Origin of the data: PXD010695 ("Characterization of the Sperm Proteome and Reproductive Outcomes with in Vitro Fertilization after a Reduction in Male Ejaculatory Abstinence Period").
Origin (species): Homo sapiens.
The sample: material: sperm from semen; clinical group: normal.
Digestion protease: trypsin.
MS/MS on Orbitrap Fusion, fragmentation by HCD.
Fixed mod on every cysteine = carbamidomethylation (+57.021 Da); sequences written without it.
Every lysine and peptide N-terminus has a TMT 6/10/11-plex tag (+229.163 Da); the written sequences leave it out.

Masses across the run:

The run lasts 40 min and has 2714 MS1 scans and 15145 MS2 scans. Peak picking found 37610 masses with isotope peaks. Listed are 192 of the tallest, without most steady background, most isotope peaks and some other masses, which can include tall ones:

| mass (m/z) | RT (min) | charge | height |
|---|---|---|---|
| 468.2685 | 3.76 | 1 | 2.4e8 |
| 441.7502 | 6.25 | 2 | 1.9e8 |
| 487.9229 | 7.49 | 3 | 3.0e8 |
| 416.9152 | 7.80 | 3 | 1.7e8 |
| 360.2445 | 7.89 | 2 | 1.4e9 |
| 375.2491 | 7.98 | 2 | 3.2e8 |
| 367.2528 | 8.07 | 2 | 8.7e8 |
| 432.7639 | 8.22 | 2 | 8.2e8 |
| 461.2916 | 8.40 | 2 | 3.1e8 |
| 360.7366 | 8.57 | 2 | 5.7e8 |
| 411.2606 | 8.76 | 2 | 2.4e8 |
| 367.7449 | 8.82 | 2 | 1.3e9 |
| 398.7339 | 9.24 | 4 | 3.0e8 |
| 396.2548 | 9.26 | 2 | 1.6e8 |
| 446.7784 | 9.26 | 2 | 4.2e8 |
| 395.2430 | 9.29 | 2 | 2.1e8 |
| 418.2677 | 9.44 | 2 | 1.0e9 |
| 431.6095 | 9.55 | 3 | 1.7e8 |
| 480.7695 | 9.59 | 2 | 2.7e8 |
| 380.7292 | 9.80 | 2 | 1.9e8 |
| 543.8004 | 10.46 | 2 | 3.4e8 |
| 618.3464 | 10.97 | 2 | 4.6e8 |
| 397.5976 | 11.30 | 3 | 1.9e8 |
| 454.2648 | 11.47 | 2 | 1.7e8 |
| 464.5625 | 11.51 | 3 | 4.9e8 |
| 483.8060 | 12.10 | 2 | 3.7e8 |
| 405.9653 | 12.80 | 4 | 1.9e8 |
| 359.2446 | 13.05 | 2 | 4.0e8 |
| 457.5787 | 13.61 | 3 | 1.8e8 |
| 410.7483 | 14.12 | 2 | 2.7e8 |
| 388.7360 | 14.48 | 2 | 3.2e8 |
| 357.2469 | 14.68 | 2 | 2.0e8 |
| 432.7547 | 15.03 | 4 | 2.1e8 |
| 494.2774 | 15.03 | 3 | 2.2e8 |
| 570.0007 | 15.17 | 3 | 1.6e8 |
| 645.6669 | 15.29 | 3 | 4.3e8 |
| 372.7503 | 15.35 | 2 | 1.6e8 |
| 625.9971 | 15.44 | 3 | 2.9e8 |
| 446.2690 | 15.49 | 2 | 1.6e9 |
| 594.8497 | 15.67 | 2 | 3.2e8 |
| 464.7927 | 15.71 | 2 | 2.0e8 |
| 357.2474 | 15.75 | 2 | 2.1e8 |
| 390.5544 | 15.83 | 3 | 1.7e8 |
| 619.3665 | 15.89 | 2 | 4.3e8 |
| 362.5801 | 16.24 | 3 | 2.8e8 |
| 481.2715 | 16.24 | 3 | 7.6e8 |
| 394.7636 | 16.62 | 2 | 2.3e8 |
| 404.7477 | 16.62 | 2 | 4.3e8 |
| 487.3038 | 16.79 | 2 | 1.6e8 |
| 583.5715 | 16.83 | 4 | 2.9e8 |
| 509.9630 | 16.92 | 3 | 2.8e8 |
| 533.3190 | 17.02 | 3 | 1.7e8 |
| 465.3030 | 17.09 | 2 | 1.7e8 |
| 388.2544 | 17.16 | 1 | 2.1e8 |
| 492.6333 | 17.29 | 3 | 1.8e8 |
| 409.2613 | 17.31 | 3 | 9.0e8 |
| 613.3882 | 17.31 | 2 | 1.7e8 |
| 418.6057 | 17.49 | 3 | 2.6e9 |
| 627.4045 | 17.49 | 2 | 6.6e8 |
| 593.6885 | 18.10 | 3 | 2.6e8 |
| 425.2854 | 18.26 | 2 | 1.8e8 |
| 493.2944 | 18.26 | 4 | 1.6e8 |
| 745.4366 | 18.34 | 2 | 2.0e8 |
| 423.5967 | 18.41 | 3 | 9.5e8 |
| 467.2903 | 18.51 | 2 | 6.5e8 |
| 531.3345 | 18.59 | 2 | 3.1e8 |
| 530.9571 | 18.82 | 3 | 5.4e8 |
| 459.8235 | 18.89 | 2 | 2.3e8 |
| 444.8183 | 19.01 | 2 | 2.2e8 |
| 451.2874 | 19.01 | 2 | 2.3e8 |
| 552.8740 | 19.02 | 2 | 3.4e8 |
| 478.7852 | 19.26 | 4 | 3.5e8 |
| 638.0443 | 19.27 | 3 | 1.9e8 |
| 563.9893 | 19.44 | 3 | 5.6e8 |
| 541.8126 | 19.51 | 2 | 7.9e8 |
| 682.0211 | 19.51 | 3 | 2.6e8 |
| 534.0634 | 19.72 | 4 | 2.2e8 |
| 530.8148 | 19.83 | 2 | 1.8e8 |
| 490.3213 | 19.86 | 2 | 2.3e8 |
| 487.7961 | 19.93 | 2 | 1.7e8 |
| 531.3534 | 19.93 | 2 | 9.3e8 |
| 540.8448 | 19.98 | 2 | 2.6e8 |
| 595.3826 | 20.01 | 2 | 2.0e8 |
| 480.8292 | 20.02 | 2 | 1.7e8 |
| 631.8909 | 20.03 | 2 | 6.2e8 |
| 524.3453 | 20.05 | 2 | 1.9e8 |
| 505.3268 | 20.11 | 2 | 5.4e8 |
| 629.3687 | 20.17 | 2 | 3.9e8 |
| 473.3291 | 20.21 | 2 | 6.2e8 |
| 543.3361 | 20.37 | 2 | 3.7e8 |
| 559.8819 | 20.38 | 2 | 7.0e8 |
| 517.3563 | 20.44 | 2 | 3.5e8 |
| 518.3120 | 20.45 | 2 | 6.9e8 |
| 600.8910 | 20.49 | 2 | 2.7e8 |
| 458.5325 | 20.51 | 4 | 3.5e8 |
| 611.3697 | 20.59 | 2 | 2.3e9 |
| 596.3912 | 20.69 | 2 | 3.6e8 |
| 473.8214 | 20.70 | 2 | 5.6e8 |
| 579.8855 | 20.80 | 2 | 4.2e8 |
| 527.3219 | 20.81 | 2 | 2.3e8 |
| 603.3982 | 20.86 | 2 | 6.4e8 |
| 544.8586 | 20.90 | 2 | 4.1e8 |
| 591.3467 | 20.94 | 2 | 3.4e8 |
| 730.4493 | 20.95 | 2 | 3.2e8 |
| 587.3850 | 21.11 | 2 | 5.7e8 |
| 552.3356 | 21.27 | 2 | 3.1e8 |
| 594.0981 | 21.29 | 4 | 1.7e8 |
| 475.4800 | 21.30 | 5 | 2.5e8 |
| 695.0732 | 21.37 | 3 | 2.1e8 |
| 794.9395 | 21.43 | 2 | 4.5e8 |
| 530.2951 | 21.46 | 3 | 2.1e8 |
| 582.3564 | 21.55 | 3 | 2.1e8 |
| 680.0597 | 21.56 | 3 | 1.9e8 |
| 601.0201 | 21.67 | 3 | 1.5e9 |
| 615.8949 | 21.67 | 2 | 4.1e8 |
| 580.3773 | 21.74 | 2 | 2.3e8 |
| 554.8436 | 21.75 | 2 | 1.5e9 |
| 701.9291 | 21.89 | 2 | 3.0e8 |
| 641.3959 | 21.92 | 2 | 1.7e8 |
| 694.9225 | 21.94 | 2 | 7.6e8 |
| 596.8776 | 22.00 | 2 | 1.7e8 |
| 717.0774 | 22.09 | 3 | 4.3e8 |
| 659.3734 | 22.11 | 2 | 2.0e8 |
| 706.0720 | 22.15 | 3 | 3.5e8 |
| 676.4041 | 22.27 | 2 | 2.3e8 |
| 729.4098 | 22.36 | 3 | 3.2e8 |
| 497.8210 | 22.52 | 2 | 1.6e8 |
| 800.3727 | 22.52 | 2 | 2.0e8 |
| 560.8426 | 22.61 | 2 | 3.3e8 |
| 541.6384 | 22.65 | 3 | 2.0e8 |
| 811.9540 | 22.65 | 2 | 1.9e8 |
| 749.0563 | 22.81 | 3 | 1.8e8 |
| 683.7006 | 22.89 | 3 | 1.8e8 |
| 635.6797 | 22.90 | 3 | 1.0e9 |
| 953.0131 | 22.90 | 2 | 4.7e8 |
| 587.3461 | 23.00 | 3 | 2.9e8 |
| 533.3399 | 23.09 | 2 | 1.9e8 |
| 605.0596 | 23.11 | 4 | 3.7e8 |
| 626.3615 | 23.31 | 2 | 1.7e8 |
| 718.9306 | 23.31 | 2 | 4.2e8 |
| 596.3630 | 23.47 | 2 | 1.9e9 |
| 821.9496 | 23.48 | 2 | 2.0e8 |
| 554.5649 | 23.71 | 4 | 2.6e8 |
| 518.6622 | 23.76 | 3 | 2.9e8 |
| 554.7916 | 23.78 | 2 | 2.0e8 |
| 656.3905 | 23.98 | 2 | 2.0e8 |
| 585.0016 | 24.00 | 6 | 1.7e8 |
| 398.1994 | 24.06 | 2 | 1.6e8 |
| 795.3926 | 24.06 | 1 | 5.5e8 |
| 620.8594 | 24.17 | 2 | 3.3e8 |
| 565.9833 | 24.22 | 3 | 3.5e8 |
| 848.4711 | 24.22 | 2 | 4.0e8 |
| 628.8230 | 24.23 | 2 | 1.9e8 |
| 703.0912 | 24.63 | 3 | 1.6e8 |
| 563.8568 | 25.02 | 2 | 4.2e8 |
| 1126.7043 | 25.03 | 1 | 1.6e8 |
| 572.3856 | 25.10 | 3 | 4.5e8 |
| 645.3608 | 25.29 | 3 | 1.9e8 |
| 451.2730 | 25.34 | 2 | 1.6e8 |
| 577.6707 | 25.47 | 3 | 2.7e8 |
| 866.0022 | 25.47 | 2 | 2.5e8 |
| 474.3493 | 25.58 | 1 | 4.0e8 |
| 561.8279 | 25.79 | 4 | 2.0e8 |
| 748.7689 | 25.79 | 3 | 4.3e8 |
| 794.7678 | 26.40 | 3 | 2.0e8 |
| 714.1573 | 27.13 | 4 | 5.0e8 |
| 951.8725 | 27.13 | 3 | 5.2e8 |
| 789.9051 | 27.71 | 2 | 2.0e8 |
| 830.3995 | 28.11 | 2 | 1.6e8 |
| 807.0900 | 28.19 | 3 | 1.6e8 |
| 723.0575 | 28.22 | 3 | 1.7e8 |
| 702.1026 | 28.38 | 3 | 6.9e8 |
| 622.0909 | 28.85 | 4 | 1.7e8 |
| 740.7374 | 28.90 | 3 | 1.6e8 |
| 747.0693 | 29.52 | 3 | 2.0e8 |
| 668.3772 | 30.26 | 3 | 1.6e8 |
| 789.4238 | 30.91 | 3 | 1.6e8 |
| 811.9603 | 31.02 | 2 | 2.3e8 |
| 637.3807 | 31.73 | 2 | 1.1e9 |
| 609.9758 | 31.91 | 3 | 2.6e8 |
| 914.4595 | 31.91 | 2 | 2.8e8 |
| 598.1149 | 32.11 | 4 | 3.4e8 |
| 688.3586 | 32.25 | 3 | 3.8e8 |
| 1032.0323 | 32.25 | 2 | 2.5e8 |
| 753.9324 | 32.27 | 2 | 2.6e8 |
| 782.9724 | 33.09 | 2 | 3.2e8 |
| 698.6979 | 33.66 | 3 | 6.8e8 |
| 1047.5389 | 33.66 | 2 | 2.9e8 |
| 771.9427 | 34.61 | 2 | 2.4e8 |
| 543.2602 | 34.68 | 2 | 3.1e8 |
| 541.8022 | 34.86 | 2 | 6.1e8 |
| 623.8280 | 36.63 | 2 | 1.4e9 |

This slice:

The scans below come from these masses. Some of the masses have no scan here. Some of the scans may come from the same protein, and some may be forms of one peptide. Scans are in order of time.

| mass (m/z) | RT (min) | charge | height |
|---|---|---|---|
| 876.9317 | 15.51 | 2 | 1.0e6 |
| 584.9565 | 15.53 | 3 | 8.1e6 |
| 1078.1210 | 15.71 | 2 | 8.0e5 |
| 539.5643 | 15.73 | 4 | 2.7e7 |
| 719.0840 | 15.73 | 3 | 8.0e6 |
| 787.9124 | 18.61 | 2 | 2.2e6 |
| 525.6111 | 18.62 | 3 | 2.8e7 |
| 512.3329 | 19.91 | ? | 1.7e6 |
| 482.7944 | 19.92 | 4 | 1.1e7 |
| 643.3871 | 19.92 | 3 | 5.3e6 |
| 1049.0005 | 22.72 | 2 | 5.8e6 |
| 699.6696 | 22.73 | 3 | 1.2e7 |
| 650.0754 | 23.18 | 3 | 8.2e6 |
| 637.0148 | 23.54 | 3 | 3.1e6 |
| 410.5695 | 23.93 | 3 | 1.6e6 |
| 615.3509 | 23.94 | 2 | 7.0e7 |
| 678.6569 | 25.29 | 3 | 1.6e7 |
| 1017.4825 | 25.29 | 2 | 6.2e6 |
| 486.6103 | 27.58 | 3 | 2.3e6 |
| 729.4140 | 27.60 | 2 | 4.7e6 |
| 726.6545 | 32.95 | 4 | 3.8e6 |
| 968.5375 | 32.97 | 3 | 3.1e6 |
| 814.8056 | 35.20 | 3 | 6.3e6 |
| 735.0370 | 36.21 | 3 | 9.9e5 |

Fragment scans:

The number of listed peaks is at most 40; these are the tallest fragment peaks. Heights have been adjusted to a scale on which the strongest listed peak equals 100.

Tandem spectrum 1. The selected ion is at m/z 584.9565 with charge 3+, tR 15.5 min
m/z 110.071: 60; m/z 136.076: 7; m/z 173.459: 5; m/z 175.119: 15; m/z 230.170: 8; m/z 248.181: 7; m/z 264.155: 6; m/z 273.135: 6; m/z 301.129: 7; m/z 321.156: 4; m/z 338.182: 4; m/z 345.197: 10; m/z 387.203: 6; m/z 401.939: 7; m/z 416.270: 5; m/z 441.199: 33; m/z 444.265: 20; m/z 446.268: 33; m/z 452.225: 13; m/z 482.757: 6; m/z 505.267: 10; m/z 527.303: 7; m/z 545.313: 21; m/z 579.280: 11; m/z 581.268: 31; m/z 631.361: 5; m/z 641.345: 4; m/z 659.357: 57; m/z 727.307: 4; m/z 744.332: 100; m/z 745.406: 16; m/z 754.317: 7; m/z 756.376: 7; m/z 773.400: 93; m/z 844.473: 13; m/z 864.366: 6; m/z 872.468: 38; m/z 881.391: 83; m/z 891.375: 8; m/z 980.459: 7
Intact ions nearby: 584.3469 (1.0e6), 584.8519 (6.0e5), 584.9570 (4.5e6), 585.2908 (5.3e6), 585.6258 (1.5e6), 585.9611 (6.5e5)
Peak identities:
ion	m/z
immonium H	110.071
immonium Y	136.076
y1	175.119
tag ion	230.170
int(HY-28)	273.135
int(HY)	301.129
y2-17	321.156
y2	338.182
b1	345.197
a2	416.270
y6^2	441.199
b2	444.265
y3	452.225
b7^2	505.267
b3-18	527.303
b3	545.313
parent-17^3	579.280
y4	581.268
a4	631.361
b4-18	641.345
b4	659.357
y5-17	727.307
y5	744.332
a5	745.406
b5-17	756.376
b5	773.400
a6	844.473
y6-17	864.366
b6	872.468
y6	881.391
y7	980.459
Top hit: DVTNNVHYENYR
Chance of being right: 0.99

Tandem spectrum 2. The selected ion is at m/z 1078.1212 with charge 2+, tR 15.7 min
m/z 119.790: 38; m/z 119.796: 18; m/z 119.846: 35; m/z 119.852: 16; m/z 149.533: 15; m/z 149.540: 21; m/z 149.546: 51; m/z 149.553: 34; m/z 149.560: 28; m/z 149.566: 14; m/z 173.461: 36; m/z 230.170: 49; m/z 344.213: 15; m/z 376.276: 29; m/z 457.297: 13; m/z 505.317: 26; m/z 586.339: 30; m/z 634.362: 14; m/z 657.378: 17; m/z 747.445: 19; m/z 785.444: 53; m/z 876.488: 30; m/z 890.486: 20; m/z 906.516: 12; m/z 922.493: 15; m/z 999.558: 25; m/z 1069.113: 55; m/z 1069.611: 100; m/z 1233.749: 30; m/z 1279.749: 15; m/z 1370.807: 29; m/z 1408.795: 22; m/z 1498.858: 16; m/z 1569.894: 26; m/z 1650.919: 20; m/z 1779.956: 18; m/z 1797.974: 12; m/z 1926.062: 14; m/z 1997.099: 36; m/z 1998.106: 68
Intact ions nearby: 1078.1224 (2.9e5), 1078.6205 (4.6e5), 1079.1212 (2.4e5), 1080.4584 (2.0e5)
Peak identities:
ion	m/z
tag ion	230.170
b1	344.213
y1	376.276
b2	457.297
y2	505.317
b3	586.339
y3	634.362
b4	657.378
y4	747.445
b5	785.444
y5	876.488
b11^2	890.486
y11^2	906.516
b6	922.493
parent-18^2	1069.113
parent-17^2	1069.611
y6	1233.749
b7	1279.749
y7	1370.807
b8	1408.795
y8	1498.858
y9	1569.894
b10	1650.919
b11	1779.956
Top hit: NLEAQHKELEEK
Chance of being right: 0.99

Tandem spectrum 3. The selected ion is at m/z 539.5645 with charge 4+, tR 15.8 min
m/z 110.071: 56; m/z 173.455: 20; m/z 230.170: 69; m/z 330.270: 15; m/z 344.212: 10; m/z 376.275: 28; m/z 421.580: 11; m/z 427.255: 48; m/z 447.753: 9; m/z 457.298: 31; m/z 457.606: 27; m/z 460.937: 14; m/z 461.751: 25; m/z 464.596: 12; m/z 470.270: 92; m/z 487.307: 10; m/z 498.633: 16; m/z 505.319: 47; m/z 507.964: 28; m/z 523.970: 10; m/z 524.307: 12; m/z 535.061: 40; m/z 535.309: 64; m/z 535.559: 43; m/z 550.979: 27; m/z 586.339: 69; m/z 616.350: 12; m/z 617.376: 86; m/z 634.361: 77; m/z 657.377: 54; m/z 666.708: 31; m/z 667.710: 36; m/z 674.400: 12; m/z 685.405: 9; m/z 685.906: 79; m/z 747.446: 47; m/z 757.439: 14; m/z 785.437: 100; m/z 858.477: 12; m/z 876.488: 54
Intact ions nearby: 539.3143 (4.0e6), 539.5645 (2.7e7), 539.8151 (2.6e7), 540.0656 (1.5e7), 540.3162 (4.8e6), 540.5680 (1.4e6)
The same neutral mass as scan 2, at another charge and at about the same time. The peaks in common include scan 2's b3, b4, b5, y1, y2, y3, y4 and y5.
Peak identities:
ion	m/z
immonium H	110.071
tag ion	230.170
b1	344.212
y1	376.275
b7^3	427.255
b2	457.298
y7^3	457.606
b6^2	461.751
b8^3	470.270
y2-18	487.307
y2	505.319
b9^3	507.964
y9^3	523.970
y9^3+i	524.307
parent-18^4	535.061
parent-17^4	535.309
parent-17^4+i	535.559
b10^3	550.979
b3	586.339
y3-18	616.350
y6^2	617.376
y3	634.361
b4	657.377
y7^2	685.906
y4	747.446
a5	757.439
b5	785.437
y5-18	858.477
y5	876.488
Top hit: NLEAQHKELEEK
Chance of being right: 0.99

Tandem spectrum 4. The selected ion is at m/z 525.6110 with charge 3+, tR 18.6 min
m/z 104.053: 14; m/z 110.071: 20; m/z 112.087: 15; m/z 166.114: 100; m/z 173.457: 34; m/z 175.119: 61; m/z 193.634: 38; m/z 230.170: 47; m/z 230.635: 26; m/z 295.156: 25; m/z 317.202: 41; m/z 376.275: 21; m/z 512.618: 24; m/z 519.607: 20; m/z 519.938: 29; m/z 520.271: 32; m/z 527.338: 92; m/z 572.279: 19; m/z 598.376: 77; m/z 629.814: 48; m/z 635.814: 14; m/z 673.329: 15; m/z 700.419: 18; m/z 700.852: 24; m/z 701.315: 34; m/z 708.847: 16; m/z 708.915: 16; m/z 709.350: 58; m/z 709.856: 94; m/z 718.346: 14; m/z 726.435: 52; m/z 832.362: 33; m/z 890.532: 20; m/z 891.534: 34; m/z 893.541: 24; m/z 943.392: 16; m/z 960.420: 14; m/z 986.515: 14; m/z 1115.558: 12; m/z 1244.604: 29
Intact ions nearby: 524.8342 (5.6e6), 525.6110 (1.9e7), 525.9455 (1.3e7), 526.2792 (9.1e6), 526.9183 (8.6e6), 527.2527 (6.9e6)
Peak identities:
ion	m/z
immonium M	104.053
immonium R-17	112.087
y2^2	166.114
y1	175.119
tag ion	230.170
y3^2	230.635
y4^2	295.156
b1	317.202
parent-18^3	519.607
parent-17^3	519.938
parent-17^3+i	520.271
b3	527.338
y4-17	572.279
b4	598.376
y10^2	629.814
b10^2	700.852
y5-17	701.315
y5	718.346
b5	726.435
y6-17	832.362
y7-17	960.420
b7	986.515
b8	1115.558
b9	1244.604
Top hit: SPLAQMEEERR
Chance of being right: 0.99

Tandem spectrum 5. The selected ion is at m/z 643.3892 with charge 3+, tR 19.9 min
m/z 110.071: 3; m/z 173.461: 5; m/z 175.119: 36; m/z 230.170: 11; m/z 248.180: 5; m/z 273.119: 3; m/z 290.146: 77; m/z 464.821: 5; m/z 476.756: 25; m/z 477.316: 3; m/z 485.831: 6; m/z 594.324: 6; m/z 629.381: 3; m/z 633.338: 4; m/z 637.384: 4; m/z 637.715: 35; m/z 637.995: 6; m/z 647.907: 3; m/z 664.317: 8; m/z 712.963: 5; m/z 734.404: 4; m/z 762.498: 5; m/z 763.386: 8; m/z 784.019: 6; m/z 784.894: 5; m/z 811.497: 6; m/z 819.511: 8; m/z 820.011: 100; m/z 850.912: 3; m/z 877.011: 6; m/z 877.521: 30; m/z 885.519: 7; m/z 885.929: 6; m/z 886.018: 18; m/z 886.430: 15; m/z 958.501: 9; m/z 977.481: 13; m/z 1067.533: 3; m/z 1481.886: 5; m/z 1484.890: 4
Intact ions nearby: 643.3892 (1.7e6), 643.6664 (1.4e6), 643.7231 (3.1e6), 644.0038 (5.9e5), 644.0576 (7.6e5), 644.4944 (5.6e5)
Peak identities:
ion	m/z
y1	175.119
tag ion	230.170
y2-17	273.119
y2	290.146
b4-17^2	477.316
b4^2	485.831
parent-18^3	637.384
parent-17^3	637.715
b7-17^2	647.907
b8^2	712.963
b9^2	762.498
b10-17^2	811.497
b10^2	820.011
b11^2	877.521
y8	958.501
Top hit: KQVRPMLLVDDR
Chance of being right: 0.90

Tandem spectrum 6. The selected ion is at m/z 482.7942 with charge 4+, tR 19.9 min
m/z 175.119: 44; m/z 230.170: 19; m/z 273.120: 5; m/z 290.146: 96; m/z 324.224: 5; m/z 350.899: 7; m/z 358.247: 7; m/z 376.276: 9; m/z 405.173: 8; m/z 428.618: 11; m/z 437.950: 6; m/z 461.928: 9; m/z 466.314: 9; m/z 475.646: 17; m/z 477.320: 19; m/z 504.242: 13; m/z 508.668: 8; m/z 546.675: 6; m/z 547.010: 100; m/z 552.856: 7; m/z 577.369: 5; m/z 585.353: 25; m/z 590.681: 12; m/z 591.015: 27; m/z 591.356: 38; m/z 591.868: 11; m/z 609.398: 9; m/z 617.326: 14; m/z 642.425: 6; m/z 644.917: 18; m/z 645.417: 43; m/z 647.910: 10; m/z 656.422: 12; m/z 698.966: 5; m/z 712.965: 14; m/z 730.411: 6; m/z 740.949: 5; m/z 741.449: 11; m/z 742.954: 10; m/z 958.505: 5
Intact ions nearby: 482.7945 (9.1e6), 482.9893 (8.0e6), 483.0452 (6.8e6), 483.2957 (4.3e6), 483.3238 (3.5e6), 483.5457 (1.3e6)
The same neutral mass as scan 5, at another charge and at about the same time. Recurring here: scan 5's b8^2, y1, y2 and y8.
Peak identities:
ion	m/z
y1	175.119
tag ion	230.170
y2-17	273.120
y2	290.146
b4^3	324.224
b2^2	358.247
y3	405.173
b7^3	437.950
b8^3	475.646
b4-17^2	477.320
y4	504.242
b9^3	508.668
b10^3	547.010
b11^3	585.353
y5	617.326
b7-17^2	647.910
b7^2	656.422
b8^2	712.965
y6	730.411
y8	958.505
Top hit: KQVRPMLLVDDR
Chance of being right: 0.99

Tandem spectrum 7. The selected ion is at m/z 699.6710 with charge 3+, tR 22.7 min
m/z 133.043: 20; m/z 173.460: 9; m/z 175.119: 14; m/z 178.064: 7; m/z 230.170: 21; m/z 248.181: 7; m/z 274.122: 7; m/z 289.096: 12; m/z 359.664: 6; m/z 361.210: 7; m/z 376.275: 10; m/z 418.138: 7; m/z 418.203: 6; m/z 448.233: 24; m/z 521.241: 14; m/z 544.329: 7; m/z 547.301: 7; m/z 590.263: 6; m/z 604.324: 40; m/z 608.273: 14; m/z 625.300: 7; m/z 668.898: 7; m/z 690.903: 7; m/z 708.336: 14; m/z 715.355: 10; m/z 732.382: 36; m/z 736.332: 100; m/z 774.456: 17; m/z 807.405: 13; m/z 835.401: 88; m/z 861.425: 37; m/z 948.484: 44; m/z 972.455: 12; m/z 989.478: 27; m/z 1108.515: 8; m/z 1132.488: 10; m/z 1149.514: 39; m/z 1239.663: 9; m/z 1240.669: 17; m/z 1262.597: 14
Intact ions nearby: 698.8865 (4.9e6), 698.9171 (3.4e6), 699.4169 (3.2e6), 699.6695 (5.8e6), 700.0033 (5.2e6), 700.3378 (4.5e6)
Peak identities:
ion	m/z
immonium C(cam)	133.043
y1	175.119
tag ion	230.170
int(LC)	274.122
int(CQ)	289.096
b1	361.210
int(CQE)	418.138
y3	448.233
b2	521.241
y4	547.301
b3-18	590.263
y5	604.324
b3	608.273
a4	708.336
y6-17	715.355
y6	732.382
b4	736.332
a5	807.405
b5	835.401
y7	861.425
b6	948.484
y8-17	972.455
y8	989.478
b7	1108.515
y9-17	1132.488
y9	1149.514
y10	1262.597
Top hit: MCSQVLCQEQGVCIR
Chance of being right: 0.99

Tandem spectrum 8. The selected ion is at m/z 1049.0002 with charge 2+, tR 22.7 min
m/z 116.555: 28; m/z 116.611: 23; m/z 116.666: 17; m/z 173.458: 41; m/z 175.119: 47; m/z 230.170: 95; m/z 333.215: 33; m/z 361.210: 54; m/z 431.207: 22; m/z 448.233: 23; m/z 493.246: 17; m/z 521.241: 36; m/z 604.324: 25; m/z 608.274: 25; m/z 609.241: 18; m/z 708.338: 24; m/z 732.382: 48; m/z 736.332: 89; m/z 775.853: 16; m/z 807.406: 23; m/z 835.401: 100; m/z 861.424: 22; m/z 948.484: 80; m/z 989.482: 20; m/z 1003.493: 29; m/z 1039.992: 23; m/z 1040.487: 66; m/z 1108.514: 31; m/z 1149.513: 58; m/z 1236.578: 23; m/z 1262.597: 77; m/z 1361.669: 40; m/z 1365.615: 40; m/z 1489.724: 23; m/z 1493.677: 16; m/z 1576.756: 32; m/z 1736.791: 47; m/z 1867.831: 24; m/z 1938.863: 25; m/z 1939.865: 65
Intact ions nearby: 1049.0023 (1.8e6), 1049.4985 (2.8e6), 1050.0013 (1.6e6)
Same neutral mass as scan 7, at another charge and at about the same time. The peaks in common include scan 7's y1, y3, y5, y6, y7, y8, y9 and y10.
Peak identities:
ion	m/z
y1	175.119
tag ion	230.170
a1	333.215
b1	361.210
y3-17	431.207
y3	448.233
a2	493.246
b2	521.241
y5	604.324
b3	608.274
a4	708.338
y6	732.382
b4	736.332
a5	807.406
b5	835.401
y7	861.424
b6	948.484
y8	989.482
parent-18^2	1039.992
parent-17^2	1040.487
b7	1108.514
y9	1149.513
b8	1236.578
y10	1262.597
y11	1361.669
b9	1365.615
y12	1489.724
b10	1493.677
y13	1576.756
y14	1736.791
Top hit: MCSQVLCQEQGVCIR
Chance of being right: 0.99

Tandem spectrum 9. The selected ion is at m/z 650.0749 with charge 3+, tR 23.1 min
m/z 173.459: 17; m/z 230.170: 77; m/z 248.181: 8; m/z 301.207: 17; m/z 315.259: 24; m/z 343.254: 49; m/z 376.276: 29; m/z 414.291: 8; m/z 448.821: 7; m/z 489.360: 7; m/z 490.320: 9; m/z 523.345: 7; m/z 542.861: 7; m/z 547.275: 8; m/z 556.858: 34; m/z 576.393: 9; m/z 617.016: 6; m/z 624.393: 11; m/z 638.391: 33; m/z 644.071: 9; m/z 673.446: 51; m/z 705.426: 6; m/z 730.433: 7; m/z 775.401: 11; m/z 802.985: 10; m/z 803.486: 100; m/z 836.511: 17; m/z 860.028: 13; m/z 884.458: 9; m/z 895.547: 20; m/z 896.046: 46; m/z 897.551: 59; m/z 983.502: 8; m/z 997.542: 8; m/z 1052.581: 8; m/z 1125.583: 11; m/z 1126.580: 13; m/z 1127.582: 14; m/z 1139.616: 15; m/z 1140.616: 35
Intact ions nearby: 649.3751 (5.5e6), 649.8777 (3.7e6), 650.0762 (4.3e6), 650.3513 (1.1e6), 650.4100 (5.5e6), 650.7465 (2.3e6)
Peak identities:
ion	m/z
tag ion	230.170
a1	315.259
b1	343.254
y1	376.276
b4^2	448.821
y2	489.360
b6^2	556.858
y3	576.393
b7^2	638.391
parent-18^3	644.071
y4	673.446
y8^2	705.426
b9^2	730.433
y10^2	803.486
y5	836.511
y7	1052.581
Top hit: LPVKSEYPSIK
Chance of being right: 0.99

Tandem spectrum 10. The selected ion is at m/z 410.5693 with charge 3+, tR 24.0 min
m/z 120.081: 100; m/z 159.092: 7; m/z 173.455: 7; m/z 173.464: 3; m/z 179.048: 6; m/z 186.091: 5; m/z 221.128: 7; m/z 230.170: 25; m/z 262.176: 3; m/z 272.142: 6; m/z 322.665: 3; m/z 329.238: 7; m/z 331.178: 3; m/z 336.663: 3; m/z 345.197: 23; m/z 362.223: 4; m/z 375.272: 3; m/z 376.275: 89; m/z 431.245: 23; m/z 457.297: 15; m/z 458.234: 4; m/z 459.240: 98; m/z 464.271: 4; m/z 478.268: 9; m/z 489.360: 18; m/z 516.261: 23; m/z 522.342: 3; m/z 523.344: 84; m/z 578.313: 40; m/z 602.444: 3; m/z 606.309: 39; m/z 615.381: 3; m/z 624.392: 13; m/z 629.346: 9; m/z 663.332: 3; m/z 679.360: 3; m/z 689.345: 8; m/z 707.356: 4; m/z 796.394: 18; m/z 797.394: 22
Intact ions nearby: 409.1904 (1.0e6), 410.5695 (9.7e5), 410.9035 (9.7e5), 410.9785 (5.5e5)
Peak identities:
ion	m/z
immonium F	120.081
tag ion	230.170
y2^2	262.176
y1	376.275
b3	431.245
y2	523.344
b4	578.313
a5	679.360
b5-18	689.345
b5	707.356
Top hit: GGSFEFK
Chance of being right: 0.90

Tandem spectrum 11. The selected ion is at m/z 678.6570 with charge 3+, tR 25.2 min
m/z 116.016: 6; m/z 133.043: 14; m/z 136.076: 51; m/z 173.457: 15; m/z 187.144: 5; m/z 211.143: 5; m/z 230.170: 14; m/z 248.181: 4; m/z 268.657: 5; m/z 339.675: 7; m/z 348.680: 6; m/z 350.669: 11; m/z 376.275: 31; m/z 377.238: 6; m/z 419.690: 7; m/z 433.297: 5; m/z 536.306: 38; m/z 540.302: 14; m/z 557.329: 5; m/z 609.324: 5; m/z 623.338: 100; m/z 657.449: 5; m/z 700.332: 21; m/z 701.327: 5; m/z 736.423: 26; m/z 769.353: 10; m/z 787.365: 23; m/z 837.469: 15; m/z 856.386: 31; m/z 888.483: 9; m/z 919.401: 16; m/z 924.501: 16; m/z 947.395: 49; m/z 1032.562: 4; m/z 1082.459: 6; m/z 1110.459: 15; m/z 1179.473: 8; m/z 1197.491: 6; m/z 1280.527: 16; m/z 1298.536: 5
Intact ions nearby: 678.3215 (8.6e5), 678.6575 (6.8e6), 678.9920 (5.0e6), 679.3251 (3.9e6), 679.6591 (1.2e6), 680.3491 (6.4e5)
Peak identities:
ion	m/z
immonium C(cam)	133.043
immonium Y	136.076
tag ion	230.170
y2^2	268.657
y1	376.275
b1	377.238
y2	536.306
b2	540.302
y3	623.338
b3	700.332
y4	736.423
b4-18	769.353
b4	787.365
y5	837.469
a5	919.401
y6	924.501
b5	947.395
a6	1082.459
b6	1110.459
b7-18	1179.473
b7	1197.491
b8-18	1280.527
b8	1298.536
Top hit: FYCSCYSTLSCK
Chance of being right: 0.99

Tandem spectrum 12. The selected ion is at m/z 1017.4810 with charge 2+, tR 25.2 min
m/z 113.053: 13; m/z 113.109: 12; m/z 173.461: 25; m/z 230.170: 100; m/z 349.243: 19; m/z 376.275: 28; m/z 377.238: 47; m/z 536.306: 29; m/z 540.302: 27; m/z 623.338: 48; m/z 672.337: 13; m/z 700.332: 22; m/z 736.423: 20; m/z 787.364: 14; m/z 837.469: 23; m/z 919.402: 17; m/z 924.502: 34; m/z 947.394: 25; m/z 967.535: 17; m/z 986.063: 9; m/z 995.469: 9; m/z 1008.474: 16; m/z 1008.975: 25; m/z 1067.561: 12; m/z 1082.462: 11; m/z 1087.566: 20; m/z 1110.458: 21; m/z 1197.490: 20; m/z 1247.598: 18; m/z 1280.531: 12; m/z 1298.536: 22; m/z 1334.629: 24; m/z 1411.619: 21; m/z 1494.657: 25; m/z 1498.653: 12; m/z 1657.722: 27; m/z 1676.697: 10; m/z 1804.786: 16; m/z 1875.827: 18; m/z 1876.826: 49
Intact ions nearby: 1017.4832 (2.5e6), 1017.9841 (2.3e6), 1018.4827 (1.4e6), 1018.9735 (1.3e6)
Same neutral mass as scan 11, at another charge and at about the same time. Shared peaks include that scan's b7, b8, y1, y2, y3, y4, y5 and y6.
Peak identities:
ion	m/z
tag ion	230.170
a1	349.243
y1	376.275
b1	377.238
y2	536.306
b2	540.302
y3	623.338
a3	672.337
b3	700.332
y4	736.423
b4	787.364
y5	837.469
a5	919.402
y6	924.502
b5	947.394
parent-18^2	1008.474
parent-17^2	1008.975
a6	1082.462
y7	1087.566
b6	1110.458
b7	1197.490
y8	1247.598
b8-18	1280.531
b8	1298.536
y9	1334.629
b9	1411.619
y10	1494.657
b10	1498.653
y11	1657.722
Top hit: FYCSCYSTLSCK
Chance of being right: 0.99

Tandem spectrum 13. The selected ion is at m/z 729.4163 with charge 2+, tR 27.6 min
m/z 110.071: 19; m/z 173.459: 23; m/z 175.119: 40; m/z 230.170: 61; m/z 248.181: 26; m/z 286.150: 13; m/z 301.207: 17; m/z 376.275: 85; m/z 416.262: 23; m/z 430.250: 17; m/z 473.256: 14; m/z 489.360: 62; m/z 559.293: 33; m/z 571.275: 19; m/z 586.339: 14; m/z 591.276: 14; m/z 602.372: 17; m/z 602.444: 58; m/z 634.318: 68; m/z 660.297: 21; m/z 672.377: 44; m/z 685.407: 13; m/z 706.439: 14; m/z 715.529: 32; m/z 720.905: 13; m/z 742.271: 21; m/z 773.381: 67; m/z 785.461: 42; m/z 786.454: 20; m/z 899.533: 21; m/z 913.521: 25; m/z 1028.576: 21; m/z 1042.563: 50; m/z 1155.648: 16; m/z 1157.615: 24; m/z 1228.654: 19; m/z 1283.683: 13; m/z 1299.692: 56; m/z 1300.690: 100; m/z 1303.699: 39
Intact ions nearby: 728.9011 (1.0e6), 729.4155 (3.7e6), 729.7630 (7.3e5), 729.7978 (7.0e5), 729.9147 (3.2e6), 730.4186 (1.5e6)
Peak identities:
ion	m/z
y1	175.119
tag ion	230.170
y2-17	286.150
b1	301.207
y3	416.262
b2	430.250
b3	559.293
b4	672.377
parent-17^2	720.905
b5	785.461
y6	786.454
y7	899.533
b6	913.521
y8	1028.576
b7	1042.563
b8	1155.648
y9	1157.615
Top hit: AEELIQEIQR
Chance of being right: 0.99

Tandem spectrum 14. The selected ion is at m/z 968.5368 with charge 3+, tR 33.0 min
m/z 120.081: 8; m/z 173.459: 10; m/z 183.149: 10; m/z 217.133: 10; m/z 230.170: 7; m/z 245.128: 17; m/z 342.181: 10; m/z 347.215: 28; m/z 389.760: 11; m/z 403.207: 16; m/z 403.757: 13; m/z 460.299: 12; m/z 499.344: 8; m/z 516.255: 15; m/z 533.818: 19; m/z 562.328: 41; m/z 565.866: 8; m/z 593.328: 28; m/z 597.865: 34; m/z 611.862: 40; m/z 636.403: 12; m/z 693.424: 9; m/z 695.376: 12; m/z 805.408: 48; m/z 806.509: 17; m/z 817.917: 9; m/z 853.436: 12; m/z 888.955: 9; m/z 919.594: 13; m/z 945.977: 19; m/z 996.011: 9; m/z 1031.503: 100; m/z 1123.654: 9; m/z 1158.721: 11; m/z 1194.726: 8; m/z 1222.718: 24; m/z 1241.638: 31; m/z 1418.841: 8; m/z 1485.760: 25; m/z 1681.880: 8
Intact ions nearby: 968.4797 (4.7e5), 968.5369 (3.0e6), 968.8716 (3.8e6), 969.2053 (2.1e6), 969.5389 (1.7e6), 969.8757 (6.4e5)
Peak identities:
ion	m/z
immonium F	120.081
int(PF-28)	217.133
tag ion	230.170
int(PF)	245.128
int(PFP)	342.181
b5^2	347.215
y5^2	403.207
b6^2	403.757
b7^2	460.299
b3	499.344
y7^2	516.255
b8^2	533.818
b9^2	562.328
y3	593.328
b10^2	611.862
b4	636.403
b5	693.424
y5	805.408
b6	806.509
b7	919.594
y7	1031.503
b9	1123.654
b10-64	1158.721
a10	1194.726
b10	1222.718
y9	1241.638
b12	1418.841
y11	1485.760
y13	1681.880
Top hit: AVVHGILM[Oxidation]GVPVPFPIPEPDGCK
Chance of being right: 0.99

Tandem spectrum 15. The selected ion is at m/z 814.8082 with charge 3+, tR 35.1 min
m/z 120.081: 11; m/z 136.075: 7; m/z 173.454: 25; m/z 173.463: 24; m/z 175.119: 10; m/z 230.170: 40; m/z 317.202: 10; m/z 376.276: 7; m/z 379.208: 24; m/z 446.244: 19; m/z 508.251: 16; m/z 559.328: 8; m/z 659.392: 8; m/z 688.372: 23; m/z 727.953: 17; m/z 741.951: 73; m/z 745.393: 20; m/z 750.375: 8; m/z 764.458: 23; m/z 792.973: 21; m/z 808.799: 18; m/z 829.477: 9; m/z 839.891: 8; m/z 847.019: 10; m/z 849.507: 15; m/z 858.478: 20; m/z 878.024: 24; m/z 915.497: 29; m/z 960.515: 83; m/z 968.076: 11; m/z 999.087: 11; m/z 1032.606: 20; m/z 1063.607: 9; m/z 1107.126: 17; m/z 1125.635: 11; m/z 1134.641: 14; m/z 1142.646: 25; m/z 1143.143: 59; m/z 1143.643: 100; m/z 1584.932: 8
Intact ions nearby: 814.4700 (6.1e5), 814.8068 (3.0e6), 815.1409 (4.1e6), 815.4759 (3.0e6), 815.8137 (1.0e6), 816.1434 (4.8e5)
Peak identities:
ion	m/z
immonium F	120.081
y1	175.119
tag ion	230.170
b1	317.202
y3	379.208
b2	446.244
y4	508.251
b3	559.328
y9^2	659.392
b4	688.372
b10^2	741.951
b5	745.393
y6	750.375
y11^2	764.458
y12^2	792.973
parent-18^3	808.799
b12^2	847.019
y13^2	849.507
b6	858.478
y14^2	878.024
b7	915.497
y8	960.515
b14^2	968.076
y16^2	999.087
b15^2	1032.606
y17^2	1063.607
b9	1125.635
b17^2	1134.641
y12	1584.932
Top hit: SELEGLGPLKPILEEFGR
Chance of being right: 0.99

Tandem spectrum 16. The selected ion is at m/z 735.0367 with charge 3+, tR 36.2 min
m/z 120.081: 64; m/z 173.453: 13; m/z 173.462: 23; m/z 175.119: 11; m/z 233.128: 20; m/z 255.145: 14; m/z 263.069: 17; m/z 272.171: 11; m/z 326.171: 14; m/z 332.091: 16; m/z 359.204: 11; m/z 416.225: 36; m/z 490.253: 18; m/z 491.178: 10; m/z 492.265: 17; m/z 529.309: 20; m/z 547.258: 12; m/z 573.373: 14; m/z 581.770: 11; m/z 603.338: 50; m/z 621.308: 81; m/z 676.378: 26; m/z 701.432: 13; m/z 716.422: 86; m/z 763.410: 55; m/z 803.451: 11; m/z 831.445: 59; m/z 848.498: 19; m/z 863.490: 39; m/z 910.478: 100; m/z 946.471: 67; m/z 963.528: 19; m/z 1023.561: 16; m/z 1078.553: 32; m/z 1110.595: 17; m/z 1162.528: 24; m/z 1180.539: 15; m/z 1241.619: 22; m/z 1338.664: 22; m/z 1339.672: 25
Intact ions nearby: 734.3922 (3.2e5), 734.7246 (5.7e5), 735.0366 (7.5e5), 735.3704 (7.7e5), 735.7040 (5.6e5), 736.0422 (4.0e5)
Peak identities:
ion	m/z
immonium F	120.081
y1	175.119
y2-17	255.145
int(DM[Oxidation])	263.069
y2	272.171
int(PLD)	326.171
y3	359.204
y4	416.225
b2	492.265
y5	529.309
b3	621.308
y6	676.378
y7	763.410
a5	803.451
b5	831.445
y8	910.478
b6	946.471
y9	1023.561
y10	1110.595
b8-18	1162.528
b8	1180.539
Top hit: FDEPLDM[Oxidation]SLFSFIGSPR
Chance of being right: 0.99

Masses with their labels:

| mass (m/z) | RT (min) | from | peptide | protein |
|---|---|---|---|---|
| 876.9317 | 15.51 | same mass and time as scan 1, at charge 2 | DVTNNVHYENYR | SEPTIN7 |
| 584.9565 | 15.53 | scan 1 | DVTNNVHYENYR | SEPTIN7 |
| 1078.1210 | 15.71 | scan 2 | NLEAQHKELEEK | SEPTIN7 |
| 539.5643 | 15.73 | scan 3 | NLEAQHKELEEK | SEPTIN7 |
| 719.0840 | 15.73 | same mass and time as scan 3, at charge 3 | NLEAQHKELEEK | SEPTIN7 |
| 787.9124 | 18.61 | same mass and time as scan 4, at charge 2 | SPLAQMEEERR | SEPTIN7 |
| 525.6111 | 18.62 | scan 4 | SPLAQMEEERR | SEPTIN7 |
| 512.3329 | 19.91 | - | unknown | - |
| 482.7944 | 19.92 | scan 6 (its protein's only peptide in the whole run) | KQVRPMLLVDDR | HDHD2 (rests on one peptide) |
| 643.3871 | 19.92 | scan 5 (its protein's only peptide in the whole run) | KQVRPMLLVDDR | HDHD2 (rests on one peptide) |
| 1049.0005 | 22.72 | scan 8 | MCSQVLCQEQGVCIR | SPAM1 |
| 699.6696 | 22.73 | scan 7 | MCSQVLCQEQGVCIR | SPAM1 |
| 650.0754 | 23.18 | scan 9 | LPVKSEYPSIK | NPC2 |
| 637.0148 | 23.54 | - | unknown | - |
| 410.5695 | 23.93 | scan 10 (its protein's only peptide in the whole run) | GGSFEFK | VIRMA (rests on one peptide) |
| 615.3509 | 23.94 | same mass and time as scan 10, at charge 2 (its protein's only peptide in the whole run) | GGSFEFK | VIRMA (rests on one peptide) |
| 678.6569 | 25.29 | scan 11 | FYCSCYSTLSCK | SPAM1 |
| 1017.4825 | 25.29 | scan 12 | FYCSCYSTLSCK | SPAM1 |
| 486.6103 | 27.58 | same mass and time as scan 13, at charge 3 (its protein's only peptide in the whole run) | AEELIQEIQR | RABEP2 (rests on one peptide) |
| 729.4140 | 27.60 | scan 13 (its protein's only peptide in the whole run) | AEELIQEIQR | RABEP2 (rests on one peptide) |
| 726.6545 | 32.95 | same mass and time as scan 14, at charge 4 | AVVHGILM[Oxidation]GVPVPFPIPEPDGCK | NPC2 |
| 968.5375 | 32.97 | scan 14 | AVVHGILM[Oxidation]GVPVPFPIPEPDGCK | NPC2 |
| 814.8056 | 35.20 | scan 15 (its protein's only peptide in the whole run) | SELEGLGPLKPILEEFGR | TSKS (rests on one peptide) |
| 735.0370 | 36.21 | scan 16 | FDEPLDM[Oxidation]SLFSFIGSPR | SPAM1 |

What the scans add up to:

- Scans 1, 2, 3 and 4: 3 peptides of Septin-7 (SEPTIN7, Q16181). These scans cover residues 299-310, 334-344 and 389-400 of its 437 residues.
- Scans 7, 8, 11, 12 and 16: 3 peptides of Hyaluronidase PH-20 (SPAM1, P38567). These scans cover residues 64-80, 375-389 and 433-444 of its 509 residues.
- Scans 9 and 14: 2 peptides of NPC intracellular cholesterol transporter 2 (NPC2, P61916). These scans cover residues 72-94 and 113-123 of its 151 residues.